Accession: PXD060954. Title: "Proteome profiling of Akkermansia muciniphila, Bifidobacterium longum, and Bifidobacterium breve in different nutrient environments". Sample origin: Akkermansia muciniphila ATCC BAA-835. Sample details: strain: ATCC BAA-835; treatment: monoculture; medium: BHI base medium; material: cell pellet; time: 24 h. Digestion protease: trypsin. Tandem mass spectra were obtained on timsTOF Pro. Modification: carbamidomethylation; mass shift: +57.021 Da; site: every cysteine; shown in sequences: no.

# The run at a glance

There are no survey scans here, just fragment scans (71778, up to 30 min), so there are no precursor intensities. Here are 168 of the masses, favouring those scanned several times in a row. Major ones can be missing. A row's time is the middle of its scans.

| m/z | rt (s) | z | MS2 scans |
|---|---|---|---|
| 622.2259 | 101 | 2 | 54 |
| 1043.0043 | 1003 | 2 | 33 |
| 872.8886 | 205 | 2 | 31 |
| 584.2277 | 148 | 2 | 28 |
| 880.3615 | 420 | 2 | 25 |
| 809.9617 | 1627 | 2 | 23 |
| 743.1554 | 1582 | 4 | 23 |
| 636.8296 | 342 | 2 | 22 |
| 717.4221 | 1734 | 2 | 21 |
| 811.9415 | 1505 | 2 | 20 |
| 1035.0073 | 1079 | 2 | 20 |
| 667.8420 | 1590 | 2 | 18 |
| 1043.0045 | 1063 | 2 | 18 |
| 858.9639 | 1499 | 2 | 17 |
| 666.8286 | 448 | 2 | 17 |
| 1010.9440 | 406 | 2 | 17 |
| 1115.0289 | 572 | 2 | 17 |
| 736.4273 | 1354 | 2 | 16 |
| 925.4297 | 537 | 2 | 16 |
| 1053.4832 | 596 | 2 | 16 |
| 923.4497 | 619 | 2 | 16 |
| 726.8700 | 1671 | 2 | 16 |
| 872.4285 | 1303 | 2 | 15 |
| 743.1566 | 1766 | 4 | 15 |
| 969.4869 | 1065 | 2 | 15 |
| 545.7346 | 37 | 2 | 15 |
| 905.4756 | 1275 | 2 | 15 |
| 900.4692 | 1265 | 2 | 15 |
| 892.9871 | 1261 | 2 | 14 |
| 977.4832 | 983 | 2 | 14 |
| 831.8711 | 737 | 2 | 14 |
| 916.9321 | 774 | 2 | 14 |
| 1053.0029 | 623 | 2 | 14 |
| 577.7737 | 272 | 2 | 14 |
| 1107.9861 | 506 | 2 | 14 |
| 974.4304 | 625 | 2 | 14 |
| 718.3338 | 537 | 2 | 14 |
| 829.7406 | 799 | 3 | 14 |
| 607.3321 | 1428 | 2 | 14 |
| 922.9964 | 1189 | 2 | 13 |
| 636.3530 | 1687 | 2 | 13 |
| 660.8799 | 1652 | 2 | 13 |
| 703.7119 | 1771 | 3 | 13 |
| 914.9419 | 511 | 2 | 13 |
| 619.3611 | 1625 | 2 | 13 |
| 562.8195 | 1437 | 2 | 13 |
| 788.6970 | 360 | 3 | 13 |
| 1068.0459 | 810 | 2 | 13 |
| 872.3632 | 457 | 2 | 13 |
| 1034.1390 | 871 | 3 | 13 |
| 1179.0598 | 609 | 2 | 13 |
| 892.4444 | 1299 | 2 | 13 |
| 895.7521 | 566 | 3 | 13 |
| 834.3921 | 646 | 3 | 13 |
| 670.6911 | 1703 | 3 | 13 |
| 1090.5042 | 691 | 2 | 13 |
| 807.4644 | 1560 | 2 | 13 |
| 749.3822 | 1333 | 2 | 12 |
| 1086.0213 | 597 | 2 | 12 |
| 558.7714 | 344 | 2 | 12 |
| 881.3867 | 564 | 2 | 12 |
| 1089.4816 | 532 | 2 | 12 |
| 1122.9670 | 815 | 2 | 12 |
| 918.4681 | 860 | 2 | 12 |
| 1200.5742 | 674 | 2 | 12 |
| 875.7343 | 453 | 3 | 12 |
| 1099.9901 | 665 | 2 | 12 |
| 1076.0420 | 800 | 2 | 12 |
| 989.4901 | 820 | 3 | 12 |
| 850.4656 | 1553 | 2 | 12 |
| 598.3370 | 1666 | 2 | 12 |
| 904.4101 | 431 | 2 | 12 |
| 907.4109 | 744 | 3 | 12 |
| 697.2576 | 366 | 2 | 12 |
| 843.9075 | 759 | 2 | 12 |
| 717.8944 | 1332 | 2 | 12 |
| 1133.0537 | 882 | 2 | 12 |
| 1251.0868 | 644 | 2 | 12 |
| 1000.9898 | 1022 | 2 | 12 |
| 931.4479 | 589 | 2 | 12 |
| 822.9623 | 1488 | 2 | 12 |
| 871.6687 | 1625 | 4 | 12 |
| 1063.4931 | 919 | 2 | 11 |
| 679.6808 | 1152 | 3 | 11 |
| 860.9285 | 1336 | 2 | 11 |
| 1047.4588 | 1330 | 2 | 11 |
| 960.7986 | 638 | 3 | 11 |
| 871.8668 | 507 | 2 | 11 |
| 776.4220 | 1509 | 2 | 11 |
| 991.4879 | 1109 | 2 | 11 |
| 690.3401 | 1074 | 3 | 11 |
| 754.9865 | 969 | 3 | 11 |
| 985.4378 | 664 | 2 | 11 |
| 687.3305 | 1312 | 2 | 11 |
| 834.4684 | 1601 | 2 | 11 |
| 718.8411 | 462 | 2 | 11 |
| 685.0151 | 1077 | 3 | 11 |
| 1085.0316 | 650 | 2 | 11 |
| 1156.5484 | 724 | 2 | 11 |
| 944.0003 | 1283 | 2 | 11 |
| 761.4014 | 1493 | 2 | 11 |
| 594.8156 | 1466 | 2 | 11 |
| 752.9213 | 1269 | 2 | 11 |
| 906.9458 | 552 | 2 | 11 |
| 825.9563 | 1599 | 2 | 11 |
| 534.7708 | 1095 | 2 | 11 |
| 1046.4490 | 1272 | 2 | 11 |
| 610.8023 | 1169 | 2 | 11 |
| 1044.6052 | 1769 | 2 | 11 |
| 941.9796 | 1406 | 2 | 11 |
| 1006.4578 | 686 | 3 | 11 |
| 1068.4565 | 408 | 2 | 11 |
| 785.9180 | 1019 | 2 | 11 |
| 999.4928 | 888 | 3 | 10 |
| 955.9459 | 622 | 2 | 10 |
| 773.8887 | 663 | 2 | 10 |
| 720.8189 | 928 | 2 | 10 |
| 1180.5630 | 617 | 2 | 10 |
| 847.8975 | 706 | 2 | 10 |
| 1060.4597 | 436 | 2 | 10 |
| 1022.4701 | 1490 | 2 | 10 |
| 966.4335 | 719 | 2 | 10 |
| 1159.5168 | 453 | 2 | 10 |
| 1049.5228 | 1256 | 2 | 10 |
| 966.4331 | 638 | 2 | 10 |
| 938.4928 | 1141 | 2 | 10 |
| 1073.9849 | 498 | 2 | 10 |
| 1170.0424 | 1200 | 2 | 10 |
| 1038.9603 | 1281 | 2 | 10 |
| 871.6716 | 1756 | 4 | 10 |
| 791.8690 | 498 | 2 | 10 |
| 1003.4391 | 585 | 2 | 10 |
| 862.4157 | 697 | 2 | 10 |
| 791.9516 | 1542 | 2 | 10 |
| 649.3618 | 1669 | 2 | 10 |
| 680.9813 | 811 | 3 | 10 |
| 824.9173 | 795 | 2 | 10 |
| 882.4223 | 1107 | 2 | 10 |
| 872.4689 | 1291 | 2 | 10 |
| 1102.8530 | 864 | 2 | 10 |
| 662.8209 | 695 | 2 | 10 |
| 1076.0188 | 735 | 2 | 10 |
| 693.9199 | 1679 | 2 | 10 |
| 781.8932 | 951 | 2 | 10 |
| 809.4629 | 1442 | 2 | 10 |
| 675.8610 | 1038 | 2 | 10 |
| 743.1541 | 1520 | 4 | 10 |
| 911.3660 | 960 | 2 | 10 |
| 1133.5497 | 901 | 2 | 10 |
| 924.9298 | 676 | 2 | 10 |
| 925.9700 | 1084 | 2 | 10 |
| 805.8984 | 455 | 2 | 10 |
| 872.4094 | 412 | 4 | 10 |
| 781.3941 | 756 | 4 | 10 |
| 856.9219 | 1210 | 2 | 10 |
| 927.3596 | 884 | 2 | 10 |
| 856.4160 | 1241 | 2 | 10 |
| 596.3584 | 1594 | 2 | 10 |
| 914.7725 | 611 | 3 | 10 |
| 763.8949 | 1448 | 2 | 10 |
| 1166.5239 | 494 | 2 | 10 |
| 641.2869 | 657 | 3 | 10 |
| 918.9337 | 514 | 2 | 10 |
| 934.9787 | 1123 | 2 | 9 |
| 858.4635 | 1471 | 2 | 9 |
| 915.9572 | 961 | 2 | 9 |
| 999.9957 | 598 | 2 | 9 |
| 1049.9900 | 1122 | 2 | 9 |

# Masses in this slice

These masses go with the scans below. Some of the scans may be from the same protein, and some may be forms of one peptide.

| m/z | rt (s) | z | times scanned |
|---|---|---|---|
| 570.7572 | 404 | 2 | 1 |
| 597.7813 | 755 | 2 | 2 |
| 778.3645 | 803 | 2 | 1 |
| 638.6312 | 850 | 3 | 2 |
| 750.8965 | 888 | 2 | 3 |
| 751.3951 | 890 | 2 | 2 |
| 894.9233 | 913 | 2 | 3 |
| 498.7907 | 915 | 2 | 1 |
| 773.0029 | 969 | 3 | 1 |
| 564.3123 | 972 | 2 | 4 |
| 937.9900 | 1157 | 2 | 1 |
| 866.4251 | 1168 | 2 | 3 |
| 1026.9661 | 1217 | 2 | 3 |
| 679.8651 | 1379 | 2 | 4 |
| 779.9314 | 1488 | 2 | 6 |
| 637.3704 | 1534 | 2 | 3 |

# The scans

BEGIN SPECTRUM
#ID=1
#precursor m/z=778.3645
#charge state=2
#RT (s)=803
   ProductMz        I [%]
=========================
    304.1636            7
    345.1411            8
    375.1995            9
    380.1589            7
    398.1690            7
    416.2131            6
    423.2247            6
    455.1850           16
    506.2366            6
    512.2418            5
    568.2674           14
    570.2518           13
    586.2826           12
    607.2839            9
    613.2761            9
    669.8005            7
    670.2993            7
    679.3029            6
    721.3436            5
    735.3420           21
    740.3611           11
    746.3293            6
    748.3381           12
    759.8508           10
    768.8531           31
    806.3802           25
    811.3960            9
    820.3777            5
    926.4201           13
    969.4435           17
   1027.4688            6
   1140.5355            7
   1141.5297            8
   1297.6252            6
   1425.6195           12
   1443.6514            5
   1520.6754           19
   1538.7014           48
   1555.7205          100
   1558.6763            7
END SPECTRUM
Peptide: no peptide assigned
Seems to contain ions of: EQSAGLYAQTMAER [z=2] - y2 = 304.1636, b3 = 345.1411, y3 = 375.1995, y4 = 506.2366, b6 = 586.2826, y5 = 607.2839, y6 = 735.3420, y7 = 806.3802, b8 = 820.3777, y8 = 969.4435, y12 = 1297.6252

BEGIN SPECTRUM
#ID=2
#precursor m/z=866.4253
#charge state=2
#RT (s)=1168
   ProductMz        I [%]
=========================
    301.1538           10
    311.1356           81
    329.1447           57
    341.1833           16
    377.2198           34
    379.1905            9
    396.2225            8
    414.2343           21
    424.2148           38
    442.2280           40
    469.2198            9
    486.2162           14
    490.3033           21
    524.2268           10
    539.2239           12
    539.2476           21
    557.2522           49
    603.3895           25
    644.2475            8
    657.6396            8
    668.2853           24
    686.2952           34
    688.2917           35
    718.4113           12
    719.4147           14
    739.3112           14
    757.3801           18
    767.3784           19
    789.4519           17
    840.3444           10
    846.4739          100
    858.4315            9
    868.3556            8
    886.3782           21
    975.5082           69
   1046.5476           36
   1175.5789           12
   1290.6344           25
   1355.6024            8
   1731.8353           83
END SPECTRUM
Peptide: EAQLDEAEGADILMVK - 99%
Protein: Delta-aminolevulinic acid dehydratase (Amuc_1730, B2UMJ2)
Fragment ions: y8 = 846.4739, prec = 1731.8353, b3-H2O = 311.1356, y9 = 975.5082, b3 = 329.1447, b5 = 557.2522, b4 = 442.2280, b4-H2O = 424.2148, y10 = 1046.5476, y3 = 377.2198, b6 = 686.2952, y5 = 603.3895, y12 = 1290.6344, b6-H2O = 668.2853, b5-H2O = 539.2476, y4 = 490.3033, a4 = 414.2343, b8 = 886.3782, y14-H2O++ = 757.3801, y7 = 789.4519, b7-H2O = 739.3112, int. QLDE = 486.2162, y11 = 1175.5789, y6 = 718.4113, a3 = 301.1538, b8-H2O = 868.3556

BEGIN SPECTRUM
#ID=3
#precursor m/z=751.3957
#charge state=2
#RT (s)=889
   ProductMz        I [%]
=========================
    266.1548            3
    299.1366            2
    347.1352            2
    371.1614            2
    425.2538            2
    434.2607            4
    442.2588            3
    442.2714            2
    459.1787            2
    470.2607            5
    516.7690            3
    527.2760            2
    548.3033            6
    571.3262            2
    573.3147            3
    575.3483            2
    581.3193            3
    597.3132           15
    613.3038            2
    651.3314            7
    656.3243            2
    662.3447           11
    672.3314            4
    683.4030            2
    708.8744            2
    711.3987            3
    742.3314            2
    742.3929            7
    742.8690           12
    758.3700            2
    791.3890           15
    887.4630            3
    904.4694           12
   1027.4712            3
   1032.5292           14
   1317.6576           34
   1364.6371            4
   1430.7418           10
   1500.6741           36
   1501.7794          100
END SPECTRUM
Peptide: ALN[Deamidated]GLQLENGGTVSK - 98%
Protein: GTP cyclohydrolase 1 type 2 homolog (Amuc_0007, B2UL65)
Fragment ions: prec = 1501.7794, y13 = 1317.6576, y8 = 791.3890, y10 = 1032.5292, y9 = 904.4694, y7 = 662.3447, y14 = 1430.7418, prec-H2O++ = 742.3929, y6 = 548.3033, b5 = 470.2607, y4 = 434.2607, b7 = 711.3987, y10++ = 516.7690, y11++ = 573.3147, a7 = 683.4030

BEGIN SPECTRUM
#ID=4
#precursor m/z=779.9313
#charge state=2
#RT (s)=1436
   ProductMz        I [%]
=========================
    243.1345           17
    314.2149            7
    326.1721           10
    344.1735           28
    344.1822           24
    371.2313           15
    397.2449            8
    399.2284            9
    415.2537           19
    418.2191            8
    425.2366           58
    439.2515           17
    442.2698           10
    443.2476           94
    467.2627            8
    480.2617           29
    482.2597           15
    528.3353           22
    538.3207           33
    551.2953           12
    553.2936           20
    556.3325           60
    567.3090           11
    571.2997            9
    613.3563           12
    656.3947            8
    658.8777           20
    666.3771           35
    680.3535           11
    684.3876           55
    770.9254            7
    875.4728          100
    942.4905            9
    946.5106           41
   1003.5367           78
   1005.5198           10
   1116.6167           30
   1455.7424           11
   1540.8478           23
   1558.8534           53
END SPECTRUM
Peptide: LETVLGAPVQAFWK - 99%
Protein: GTP cyclohydrolase 1 type 2 homolog (Amuc_0007, B2UL65)
Fragment ions: y7 = 875.4728, b4 = 443.2476, y9 = 1003.5367, b5 = 556.3325, b4-H2O = 425.2366, b7 = 684.3876, prec = 1558.8534, y8 = 946.5106, b7-H2O = 666.3771, b5-H2O = 538.3207, y10 = 1116.6167, y3 = 480.2617, b3 = 344.1822, a5 = 528.3353, y12++ = 658.8777, a4 = 415.2537, b2 = 243.1345, y4 = 551.2953, b6 = 613.3563, b3-H2O = 326.1721, a7 = 656.3947, prec-H2O++ = 770.9254

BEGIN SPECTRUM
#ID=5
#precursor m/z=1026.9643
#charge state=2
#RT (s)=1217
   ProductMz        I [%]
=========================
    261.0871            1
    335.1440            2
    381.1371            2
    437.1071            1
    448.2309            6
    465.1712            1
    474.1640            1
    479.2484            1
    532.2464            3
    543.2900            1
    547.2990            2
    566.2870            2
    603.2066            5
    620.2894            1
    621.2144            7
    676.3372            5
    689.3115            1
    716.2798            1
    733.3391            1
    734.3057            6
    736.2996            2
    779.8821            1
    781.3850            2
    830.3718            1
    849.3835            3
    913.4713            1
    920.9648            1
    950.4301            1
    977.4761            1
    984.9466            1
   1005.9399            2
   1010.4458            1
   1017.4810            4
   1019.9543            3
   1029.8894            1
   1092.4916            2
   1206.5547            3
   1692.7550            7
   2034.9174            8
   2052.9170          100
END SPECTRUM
Peptide: SDGTMEILNDDSVEVLCR - 99%
Protein: Delta-aminolevulinic acid dehydratase (Amuc_1730, B2UMJ2)
Fragment ions: prec = 2052.9170, b6 = 621.2144, y14 = 1692.7550, b7 = 734.3057, y3 = 448.2309, b6-H2O = 603.2066, y5 = 676.3372, y10 = 1206.5547, y4 = 547.2990, y9 = 1092.4916, y13++ = 781.3850, y2 = 335.1440, y8 = 977.4761, b7-H2O = 716.2798, b5-H2O = 474.1640

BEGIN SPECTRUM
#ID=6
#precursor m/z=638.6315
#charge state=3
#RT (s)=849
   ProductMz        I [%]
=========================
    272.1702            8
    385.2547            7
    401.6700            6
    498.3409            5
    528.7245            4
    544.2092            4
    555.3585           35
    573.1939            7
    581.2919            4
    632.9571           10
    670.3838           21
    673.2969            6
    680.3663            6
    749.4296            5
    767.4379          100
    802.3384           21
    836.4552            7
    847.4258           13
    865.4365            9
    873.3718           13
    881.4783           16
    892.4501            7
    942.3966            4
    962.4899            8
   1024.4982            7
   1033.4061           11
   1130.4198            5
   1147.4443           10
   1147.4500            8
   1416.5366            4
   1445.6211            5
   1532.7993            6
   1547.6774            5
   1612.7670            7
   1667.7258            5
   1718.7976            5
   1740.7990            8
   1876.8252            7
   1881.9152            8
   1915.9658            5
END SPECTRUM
Peptide: KTPDACEACNPDGLIPR - 99%
Protein: Delta-aminolevulinic acid dehydratase (Amuc_1730, B2UMJ2)
Fragment ions: y7 = 767.4379, y5 = 555.3585, b7 = 802.3384, y6 = 670.3838, y8 = 881.4783, b8 = 873.3718, b9 = 1033.4061, prec-NH3+++ = 632.9571, y2 = 272.1702, b10 = 1147.4500, y3 = 385.2547, y9-NH3 = 1024.4982, int. PDACE = 573.1939, b6 = 673.2969, b7++ = 401.6700, y15-NH3 = 1667.7258, b10-NH3 = 1130.4198, y4 = 498.3409, y7-H2O = 749.4296, b13 = 1416.5366

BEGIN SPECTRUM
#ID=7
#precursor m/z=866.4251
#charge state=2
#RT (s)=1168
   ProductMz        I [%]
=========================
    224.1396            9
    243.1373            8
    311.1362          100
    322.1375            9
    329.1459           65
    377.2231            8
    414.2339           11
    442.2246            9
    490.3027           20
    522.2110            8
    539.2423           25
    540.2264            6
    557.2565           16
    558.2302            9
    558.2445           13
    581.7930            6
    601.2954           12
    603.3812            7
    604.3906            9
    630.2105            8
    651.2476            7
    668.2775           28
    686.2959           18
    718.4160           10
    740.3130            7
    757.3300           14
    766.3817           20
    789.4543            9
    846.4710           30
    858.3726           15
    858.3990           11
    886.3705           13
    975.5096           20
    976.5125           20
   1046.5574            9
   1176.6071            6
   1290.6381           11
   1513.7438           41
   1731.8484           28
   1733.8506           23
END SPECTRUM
Same precursor as scan 2 and at about the same time. Shared peaks include that scan's y4, y5, y6, y7, y8, y9, y10 and y12.
Peptide: EAQLDEAEGADILMVK - 99%
Protein: Delta-aminolevulinic acid dehydratase (Amuc_1730, B2UMJ2)
Fragment ions: b3-H2O = 311.1362, b3 = 329.1459, y14-H2O = 1513.7438, y8 = 846.4710, prec = 1731.8484, b6-H2O = 668.2775, b5-H2O = 539.2423, y9 = 975.5096, y9 iso1 = 976.5125, y4 = 490.3027, y14++ = 766.3817, b6 = 686.2959, b5 = 557.2565, b7 = 757.3300, b8 = 886.3705, a4 = 414.2339, y12 = 1290.6381, y6 = 718.4160, b4 = 442.2246, y7 = 789.4543, y10 = 1046.5574, y3 = 377.2231, y5 = 603.3812, b7-NH3 = 740.3130, b5-NH3 = 540.2264

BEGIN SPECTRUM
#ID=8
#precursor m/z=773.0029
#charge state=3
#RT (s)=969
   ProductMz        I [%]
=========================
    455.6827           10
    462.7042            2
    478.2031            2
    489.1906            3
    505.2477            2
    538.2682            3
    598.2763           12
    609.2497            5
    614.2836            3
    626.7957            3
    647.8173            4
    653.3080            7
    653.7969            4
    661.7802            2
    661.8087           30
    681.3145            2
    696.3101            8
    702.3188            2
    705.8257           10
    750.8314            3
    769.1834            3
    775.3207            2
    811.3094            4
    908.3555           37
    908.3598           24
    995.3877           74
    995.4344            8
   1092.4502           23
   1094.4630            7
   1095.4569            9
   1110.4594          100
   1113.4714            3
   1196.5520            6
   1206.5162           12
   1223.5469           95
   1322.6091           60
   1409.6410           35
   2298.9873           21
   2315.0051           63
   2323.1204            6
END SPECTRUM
Peptide: QALCHADAGADIVSPSDMMDGR - 90%
Protein: Delta-aminolevulinic acid dehydratase (Amuc_1730, B2UMJ2)
Fragment ions: b11 = 1110.4594, b12 = 1223.5469, y9 = 995.3877, b13 = 1322.6091, b14 = 1409.6410, b13++ = 661.8087, y8 = 908.3598, b11-H2O = 1092.4502, b12-NH3 = 1206.5162, y10 iso1 = 1095.4569, b14-H2O++ = 696.3101, b10 = 995.4344, b13-NH3++ = 653.3080, y10 = 1094.4630, y5 = 609.2497, y7 = 811.3094, y9-H2O++ = 489.1906, b9++ = 462.7042, b6 = 681.3145, y12++ = 661.7802, y4 = 478.2031

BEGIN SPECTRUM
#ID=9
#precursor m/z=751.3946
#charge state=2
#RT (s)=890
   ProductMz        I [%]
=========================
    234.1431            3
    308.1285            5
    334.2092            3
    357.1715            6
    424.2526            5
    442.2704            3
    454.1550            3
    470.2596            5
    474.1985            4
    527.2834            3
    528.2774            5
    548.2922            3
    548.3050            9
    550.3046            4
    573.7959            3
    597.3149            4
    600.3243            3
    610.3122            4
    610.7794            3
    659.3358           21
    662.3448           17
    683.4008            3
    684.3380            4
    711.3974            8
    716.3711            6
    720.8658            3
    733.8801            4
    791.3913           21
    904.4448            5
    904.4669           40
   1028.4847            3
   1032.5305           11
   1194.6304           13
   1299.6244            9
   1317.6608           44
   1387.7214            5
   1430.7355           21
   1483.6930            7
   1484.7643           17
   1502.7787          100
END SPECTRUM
The same precursor as scan 3 and at about the same time. Shared peaks include scan 3's b7, y6, y7, y8, y9, y10, y13 and y14.
Peptide: ALN[Deamidated]GLQLENGGTVSK - 98%
Protein: GTP cyclohydrolase 1 type 2 homolog (Amuc_0007, B2UL65)
Fragment ions: y13 = 1317.6608, y9 = 904.4669, y14 = 1430.7355, y13++ = 659.3358, y8 = 791.3913, y7 = 662.3448, y10 = 1032.5305, y6 = 548.3050, b7 = 711.3974, b4 = 357.1715, b5 = 470.2596, y2 = 234.1431

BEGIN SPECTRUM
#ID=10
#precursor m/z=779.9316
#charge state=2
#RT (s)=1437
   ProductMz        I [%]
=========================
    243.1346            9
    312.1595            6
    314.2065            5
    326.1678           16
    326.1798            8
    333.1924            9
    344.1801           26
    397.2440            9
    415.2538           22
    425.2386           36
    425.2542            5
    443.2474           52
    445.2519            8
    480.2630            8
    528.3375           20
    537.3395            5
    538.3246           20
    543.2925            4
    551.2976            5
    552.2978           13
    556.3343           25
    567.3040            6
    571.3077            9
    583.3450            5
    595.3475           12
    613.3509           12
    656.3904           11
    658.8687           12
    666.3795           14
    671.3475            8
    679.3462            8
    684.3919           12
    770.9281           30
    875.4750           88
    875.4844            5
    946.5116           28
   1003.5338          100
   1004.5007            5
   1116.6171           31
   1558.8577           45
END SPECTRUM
The same precursor as scan 4 and at about the same time. Shared peaks include that scan's b7, y3, y4, y7, y8, y9, y10 and y12++.
Peptide: LETVLGAPVQAFWK - 99%
Protein: GTP cyclohydrolase 1 type 2 homolog (Amuc_0007, B2UL65)
Fragment ions: y9 = 1003.5338, y7 = 875.4750, b4 = 443.2474, prec = 1558.8577, b4-H2O = 425.2386, y10 = 1116.6171, prec-H2O++ = 770.9281, y8 = 946.5116, b3 = 344.1801, b5 = 556.3343, a4 = 415.2538, b5-H2O = 538.3246, a5 = 528.3375, b3-H2O = 326.1678, b7-H2O = 666.3795, b7 = 684.3919, b6-H2O = 595.3475, b6 = 613.3509, y12++ = 658.8687, b2 = 243.1346, y2 = 333.1924, y5 = 679.3462, y3 = 480.2630, y4 = 551.2976, int. TVL = 314.2065, int. PVQAF = 543.2925

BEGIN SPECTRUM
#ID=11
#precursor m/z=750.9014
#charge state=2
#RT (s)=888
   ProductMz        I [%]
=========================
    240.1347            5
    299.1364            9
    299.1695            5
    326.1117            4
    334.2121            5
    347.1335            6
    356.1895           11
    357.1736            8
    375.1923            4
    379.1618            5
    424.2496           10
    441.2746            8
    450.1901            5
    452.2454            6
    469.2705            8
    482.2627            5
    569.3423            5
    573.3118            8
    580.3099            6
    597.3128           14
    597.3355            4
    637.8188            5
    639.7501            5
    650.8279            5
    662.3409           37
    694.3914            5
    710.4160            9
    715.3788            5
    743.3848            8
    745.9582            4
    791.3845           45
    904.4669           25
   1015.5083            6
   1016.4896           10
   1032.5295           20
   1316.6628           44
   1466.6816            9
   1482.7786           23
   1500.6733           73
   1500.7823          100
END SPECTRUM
Compared with scan 9, the neutral mass is about 0.99 Da lighter. The peaks in common include that scan's y7, y8, y9 and y10. Shifted by that mass: scan 9's b4 to 356.1895, b5 to 469.2705, b7 to 710.4160, y13 to 1316.6628.
Peptide: ALNGLQLENGGTVSK - 99%
Protein: GTP cyclohydrolase 1 type 2 homolog (Amuc_0007, B2UL65)
Fragment ions: prec = 1500.7823, y8 = 791.3845, y13 = 1316.6628, y7 = 662.3409, y9 = 904.4669, y10 = 1032.5295, b4 = 356.1895, b7 = 710.4160, b5 = 469.2705, int. LEN = 357.1736, y11++ = 573.3118, b6-NH3 = 580.3099, y10-NH3 = 1015.5083, b5-NH3 = 452.2454, b3 = 299.1695, y14++ = 715.3788, b6 = 597.3355

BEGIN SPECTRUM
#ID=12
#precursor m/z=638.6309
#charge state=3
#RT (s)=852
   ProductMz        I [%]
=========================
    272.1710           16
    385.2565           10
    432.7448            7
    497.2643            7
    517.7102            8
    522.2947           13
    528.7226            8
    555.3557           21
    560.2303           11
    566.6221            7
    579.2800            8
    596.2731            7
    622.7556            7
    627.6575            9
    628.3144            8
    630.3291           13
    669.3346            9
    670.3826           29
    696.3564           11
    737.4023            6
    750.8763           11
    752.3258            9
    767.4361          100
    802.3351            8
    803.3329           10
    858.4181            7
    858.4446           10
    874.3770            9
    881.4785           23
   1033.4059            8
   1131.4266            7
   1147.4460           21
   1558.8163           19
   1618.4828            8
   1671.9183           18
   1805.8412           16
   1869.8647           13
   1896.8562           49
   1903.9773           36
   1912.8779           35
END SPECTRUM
The same precursor as scan 6 and at about the same time. Recurring here: scan 6's b9, b10, y2, y3, y5, y6, y7 and y8.
Peptide: KTPDACEACNPDGLIPR - 90%
Protein: Delta-aminolevulinic acid dehydratase (Amuc_1730, B2UMJ2)
Fragment ions: y7 = 767.4361, y6 = 670.3826, y8 = 881.4785, b10 = 1147.4460, y5 = 555.3557, y2 = 272.1710, y3 = 385.2565, b7 = 802.3351, b9 = 1033.4059, b11++ = 622.7556

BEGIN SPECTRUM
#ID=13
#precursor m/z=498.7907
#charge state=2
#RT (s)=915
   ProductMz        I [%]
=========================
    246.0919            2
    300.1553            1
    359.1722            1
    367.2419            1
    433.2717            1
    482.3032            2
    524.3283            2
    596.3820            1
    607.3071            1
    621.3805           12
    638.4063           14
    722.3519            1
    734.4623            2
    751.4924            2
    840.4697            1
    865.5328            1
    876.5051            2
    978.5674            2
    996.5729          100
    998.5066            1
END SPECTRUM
Peptide: MNLPIRPR - 90%
Protein: Delta-aminolevulinic acid dehydratase (Amuc_1730, B2UMJ2)
Fragment ions: prec = 996.5729, y5 = 638.4063, y5-NH3 = 621.3805, y6 = 751.4924, y6-NH3 = 734.4623, y4-NH3 = 524.3283, b2 = 246.0919, y7 = 865.5328, b3 = 359.1722, int. PIR = 367.2419, y7++ = 433.2717

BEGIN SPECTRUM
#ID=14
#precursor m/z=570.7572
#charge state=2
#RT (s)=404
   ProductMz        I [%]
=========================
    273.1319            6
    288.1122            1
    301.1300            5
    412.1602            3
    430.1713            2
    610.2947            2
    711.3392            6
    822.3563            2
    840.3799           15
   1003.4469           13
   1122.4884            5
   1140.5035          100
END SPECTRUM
Peptide: HYETSNYAR - 99%
Protein: Heme chaperone HemW (Amuc_2113, B2UPP4)
Fragment ions: prec = 1140.5035, y7 = 840.3799, y8 = 1003.4469, y6 = 711.3392, a2 = 273.1319, b2 = 301.1300, b3-H2O = 412.1602, y5 = 610.2947, b3 = 430.1713

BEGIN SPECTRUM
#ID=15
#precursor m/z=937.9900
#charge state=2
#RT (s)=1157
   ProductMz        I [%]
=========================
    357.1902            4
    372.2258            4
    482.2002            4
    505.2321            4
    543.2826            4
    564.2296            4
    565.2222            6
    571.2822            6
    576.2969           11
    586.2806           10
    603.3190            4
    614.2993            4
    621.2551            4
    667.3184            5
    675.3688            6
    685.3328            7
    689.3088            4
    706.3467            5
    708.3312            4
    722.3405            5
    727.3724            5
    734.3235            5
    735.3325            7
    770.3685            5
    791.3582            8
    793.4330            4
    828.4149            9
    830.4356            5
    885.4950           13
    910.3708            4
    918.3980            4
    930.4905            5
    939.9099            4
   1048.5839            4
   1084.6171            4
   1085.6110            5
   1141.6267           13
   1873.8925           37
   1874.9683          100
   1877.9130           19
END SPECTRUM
Peptide: GEDYVGIGPGAVSTINGIR - 60%; else something else - 40%
Protein: Heme chaperone HemW (Amuc_2113, B2UPP4), if the peptide is right
Fragment ions: prec = 1874.9683, y12 = 1141.6267, b8 = 791.3582, y11 iso1 = 1085.6110, b7 = 734.3235, b5 = 564.2296, y11 = 1084.6171, b6 = 621.2551
Looks chimeric with: SQGGIQGVTYPIVSDINK [z=2] - b6 = 571.2822, y5 = 576.2969, y6 = 675.3688, b8 = 727.3724

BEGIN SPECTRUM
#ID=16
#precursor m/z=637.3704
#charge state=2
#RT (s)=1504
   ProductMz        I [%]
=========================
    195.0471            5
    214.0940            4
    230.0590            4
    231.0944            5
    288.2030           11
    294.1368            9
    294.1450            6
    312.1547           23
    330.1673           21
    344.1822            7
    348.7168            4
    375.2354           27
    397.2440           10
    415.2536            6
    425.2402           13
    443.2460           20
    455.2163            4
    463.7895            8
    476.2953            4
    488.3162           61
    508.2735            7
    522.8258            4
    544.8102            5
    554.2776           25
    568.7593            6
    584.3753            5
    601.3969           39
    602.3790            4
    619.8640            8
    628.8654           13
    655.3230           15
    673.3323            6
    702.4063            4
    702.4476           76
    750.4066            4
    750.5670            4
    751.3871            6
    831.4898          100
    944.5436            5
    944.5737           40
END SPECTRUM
Peptide: ETVLETLISIR - 99%
Protein: Delta-aminolevulinic acid dehydratase (Amuc_1730, B2UMJ2)
Fragment ions: y7 = 831.4898, y6 = 702.4476, y4 = 488.3162, y8 = 944.5737, y5 = 601.3969, y3 = 375.2354, b5-H2O = 554.2776, b3-H2O = 312.1547, b3 = 330.1673, b4 = 443.2460, b6-H2O = 655.3230, b4-H2O = 425.2402, prec-NH3++ = 628.8654, y2 = 288.2030, y8-H2O++ = 463.7895, int. LET = 344.1822, a4 = 415.2536, b6 = 673.3323, b2 = 231.0944, y5-NH3 = 584.3753

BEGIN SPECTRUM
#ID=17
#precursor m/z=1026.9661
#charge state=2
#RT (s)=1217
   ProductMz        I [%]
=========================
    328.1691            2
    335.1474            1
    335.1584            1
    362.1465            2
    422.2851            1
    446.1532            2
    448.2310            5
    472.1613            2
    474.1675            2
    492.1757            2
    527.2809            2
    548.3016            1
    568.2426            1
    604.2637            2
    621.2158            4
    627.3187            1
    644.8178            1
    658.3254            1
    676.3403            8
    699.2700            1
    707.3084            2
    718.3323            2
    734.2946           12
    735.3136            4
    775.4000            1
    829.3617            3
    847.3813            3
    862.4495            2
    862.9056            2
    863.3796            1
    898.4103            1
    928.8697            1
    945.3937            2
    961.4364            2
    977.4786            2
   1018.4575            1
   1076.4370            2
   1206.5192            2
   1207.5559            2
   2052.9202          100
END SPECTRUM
Same precursor as scan 5 and at about the same time. Recurring here: scan 5's b6, b7, y2, y3, y5 and y8.
Peptide: SDGTMEILNDDSVEVLCR - 99%
Protein: Delta-aminolevulinic acid dehydratase (Amuc_1730, B2UMJ2)
Fragment ions: prec = 2052.9202, b7 = 734.2946, y5 = 676.3403, y3 = 448.2310, b6 = 621.2158, b8-H2O = 829.3617, b8 = 847.3813, y7 = 862.4495, b5-H2O = 474.1675, b5 = 492.1757, y8 = 977.4786, y10 = 1206.5192, b9 = 961.4364, b10 = 1076.4370, y5-H2O = 658.3254, prec-NH3++ = 1018.4575, y6 = 775.4000, y2 = 335.1474

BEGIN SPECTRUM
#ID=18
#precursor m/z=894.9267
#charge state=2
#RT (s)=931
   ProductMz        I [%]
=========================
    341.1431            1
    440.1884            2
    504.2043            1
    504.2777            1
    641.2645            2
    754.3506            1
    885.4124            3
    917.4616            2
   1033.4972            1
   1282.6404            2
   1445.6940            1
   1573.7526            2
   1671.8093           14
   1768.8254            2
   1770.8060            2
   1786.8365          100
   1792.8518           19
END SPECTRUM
Peptide: no reliable match
Seems to contain ions of: DPQYHIDGIQDSLER [z=2] - b3 = 341.1431, y4 = 504.2777, b5 = 641.2645, b6 = 754.3506, y11 = 1282.6404, y12 = 1445.6940, y13 = 1573.7526

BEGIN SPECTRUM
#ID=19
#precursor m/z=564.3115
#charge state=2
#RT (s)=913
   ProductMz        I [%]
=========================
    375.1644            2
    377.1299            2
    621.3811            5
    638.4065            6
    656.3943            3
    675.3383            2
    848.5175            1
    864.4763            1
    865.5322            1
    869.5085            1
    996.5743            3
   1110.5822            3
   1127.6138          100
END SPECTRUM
Relative to scan 13, this peptide measures about 131.04 Da heavier. Recurring here: scan 13's y5 and y7. Shifted by that mass: scan 13's b2 to 377.1299 (b3 here).
Peptide: MMNLPIRPR - 90%
Protein: Delta-aminolevulinic acid dehydratase (Amuc_1730, B2UMJ2)
Fragment ions: prec = 1127.6138, y5 = 638.4065, y5-NH3 = 621.3811, y8 = 996.5743, b3 = 377.1299, y7 = 865.5322, y7-NH3 = 848.5175

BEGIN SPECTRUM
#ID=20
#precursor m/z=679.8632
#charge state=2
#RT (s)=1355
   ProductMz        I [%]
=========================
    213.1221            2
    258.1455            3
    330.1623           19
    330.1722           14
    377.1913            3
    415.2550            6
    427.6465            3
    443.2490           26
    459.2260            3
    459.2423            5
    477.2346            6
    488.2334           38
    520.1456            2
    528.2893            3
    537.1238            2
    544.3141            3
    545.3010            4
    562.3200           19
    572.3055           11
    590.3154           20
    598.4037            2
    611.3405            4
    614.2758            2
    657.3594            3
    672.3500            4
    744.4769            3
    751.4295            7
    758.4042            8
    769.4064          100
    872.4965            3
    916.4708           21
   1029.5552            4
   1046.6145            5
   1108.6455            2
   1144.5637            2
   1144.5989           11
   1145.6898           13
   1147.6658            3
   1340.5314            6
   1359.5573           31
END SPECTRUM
Peptide: TLDLFPAIPDEK - 99%
Protein: Delta-aminolevulinic acid dehydratase (Amuc_1730, B2UMJ2)
Fragment ions: y7 = 769.4064, y4 = 488.2334, b4 = 443.2490, y8 = 916.4708, b5 = 590.3154, a5 = 562.3200, b3 = 330.1623, b5-H2O = 572.3055, b7 = 758.4042, a4 = 415.2550, y6 = 672.3500, y9 = 1029.5552, y2-H2O = 258.1455

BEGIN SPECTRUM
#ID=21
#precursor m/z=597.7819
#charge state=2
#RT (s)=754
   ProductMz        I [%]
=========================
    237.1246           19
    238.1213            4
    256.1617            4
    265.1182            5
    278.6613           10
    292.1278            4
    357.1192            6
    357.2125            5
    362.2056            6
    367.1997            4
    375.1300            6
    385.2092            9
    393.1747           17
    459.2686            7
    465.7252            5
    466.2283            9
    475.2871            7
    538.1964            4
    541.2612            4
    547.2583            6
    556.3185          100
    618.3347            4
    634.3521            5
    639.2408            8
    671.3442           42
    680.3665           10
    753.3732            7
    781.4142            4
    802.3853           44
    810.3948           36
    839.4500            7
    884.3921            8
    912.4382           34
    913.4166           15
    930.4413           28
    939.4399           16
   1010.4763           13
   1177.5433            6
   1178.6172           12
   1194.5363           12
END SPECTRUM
Peptide: TYQMDPGNIR - 99%
Protein: Delta-aminolevulinic acid dehydratase (Amuc_1730, B2UMJ2)
Fragment ions: y5 = 556.3185, y7 = 802.3853, y6 = 671.3442, y8-H2O = 912.4382, y8 = 930.4413, a2 = 237.1246, b3 = 393.1747, y8-NH3 = 913.4166, y5++ = 278.6613, b5 = 639.2408, y4 = 459.2686, int. QMD = 375.1300, y9++ = 547.2583, y8++ = 465.7252, b2 = 265.1182, int. YQMD = 538.1964, int. YQ = 292.1278

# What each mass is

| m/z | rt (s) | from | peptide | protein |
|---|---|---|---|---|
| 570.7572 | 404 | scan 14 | HYETSNYAR | Heme chaperone HemW (B2UPP4) |
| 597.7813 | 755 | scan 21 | TYQMDPGNIR | Delta-aminolevulinic acid dehydratase (B2UMJ2) |
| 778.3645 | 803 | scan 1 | unlabelled | - |
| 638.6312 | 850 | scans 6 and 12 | KTPDACEACNPDGLIPR | Delta-aminolevulinic acid dehydratase (B2UMJ2) |
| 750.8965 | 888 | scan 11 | ALNGLQLENGGTVSK | GTP cyclohydrolase 1 type 2 homolog (B2UL65) |
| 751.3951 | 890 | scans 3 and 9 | ALN[Deamidated]GLQLENGGTVSK | GTP cyclohydrolase 1 type 2 homolog (B2UL65) |
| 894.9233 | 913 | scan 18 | unlabelled | - |
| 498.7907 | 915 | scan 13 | MNLPIRPR | Delta-aminolevulinic acid dehydratase (B2UMJ2) |
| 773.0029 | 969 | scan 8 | QALCHADAGADIVSPSDMMDGR | Delta-aminolevulinic acid dehydratase (B2UMJ2) |
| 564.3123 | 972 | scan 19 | MMNLPIRPR | Delta-aminolevulinic acid dehydratase (B2UMJ2) |
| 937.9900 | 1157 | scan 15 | GEDYVGIGPGAVSTINGIR (uncertain) | Heme chaperone HemW (B2UPP4), if the peptide is right |
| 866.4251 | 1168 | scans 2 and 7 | EAQLDEAEGADILMVK | Delta-aminolevulinic acid dehydratase (B2UMJ2) |
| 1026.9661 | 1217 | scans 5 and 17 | SDGTMEILNDDSVEVLCR | Delta-aminolevulinic acid dehydratase (B2UMJ2) |
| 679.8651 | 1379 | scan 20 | TLDLFPAIPDEK | Delta-aminolevulinic acid dehydratase (B2UMJ2) |
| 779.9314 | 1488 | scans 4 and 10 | LETVLGAPVQAFWK | GTP cyclohydrolase 1 type 2 homolog (B2UL65) |
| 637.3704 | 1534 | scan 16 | ETVLETLISIR | Delta-aminolevulinic acid dehydratase (B2UMJ2) |

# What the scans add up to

- Scans 2, 5, 6, 7, 8, 12, 13, 16, 17, 19, 20 and 21: 9 peptides of Delta-aminolevulinic acid dehydratase (Amuc_1730, B2UMJ2). These scans cover residues 1-9, 74-102, 138-177, 225-234, 239-254 and 299-309 of its 331 residues.
- Scans 3, 4, 9, 10 and 11: 2 peptides of GTP cyclohydrolase 1 type 2 homolog (Amuc_0007, B2UL65). These scans cover residues 28-42 and 154-167 of its 259 residues.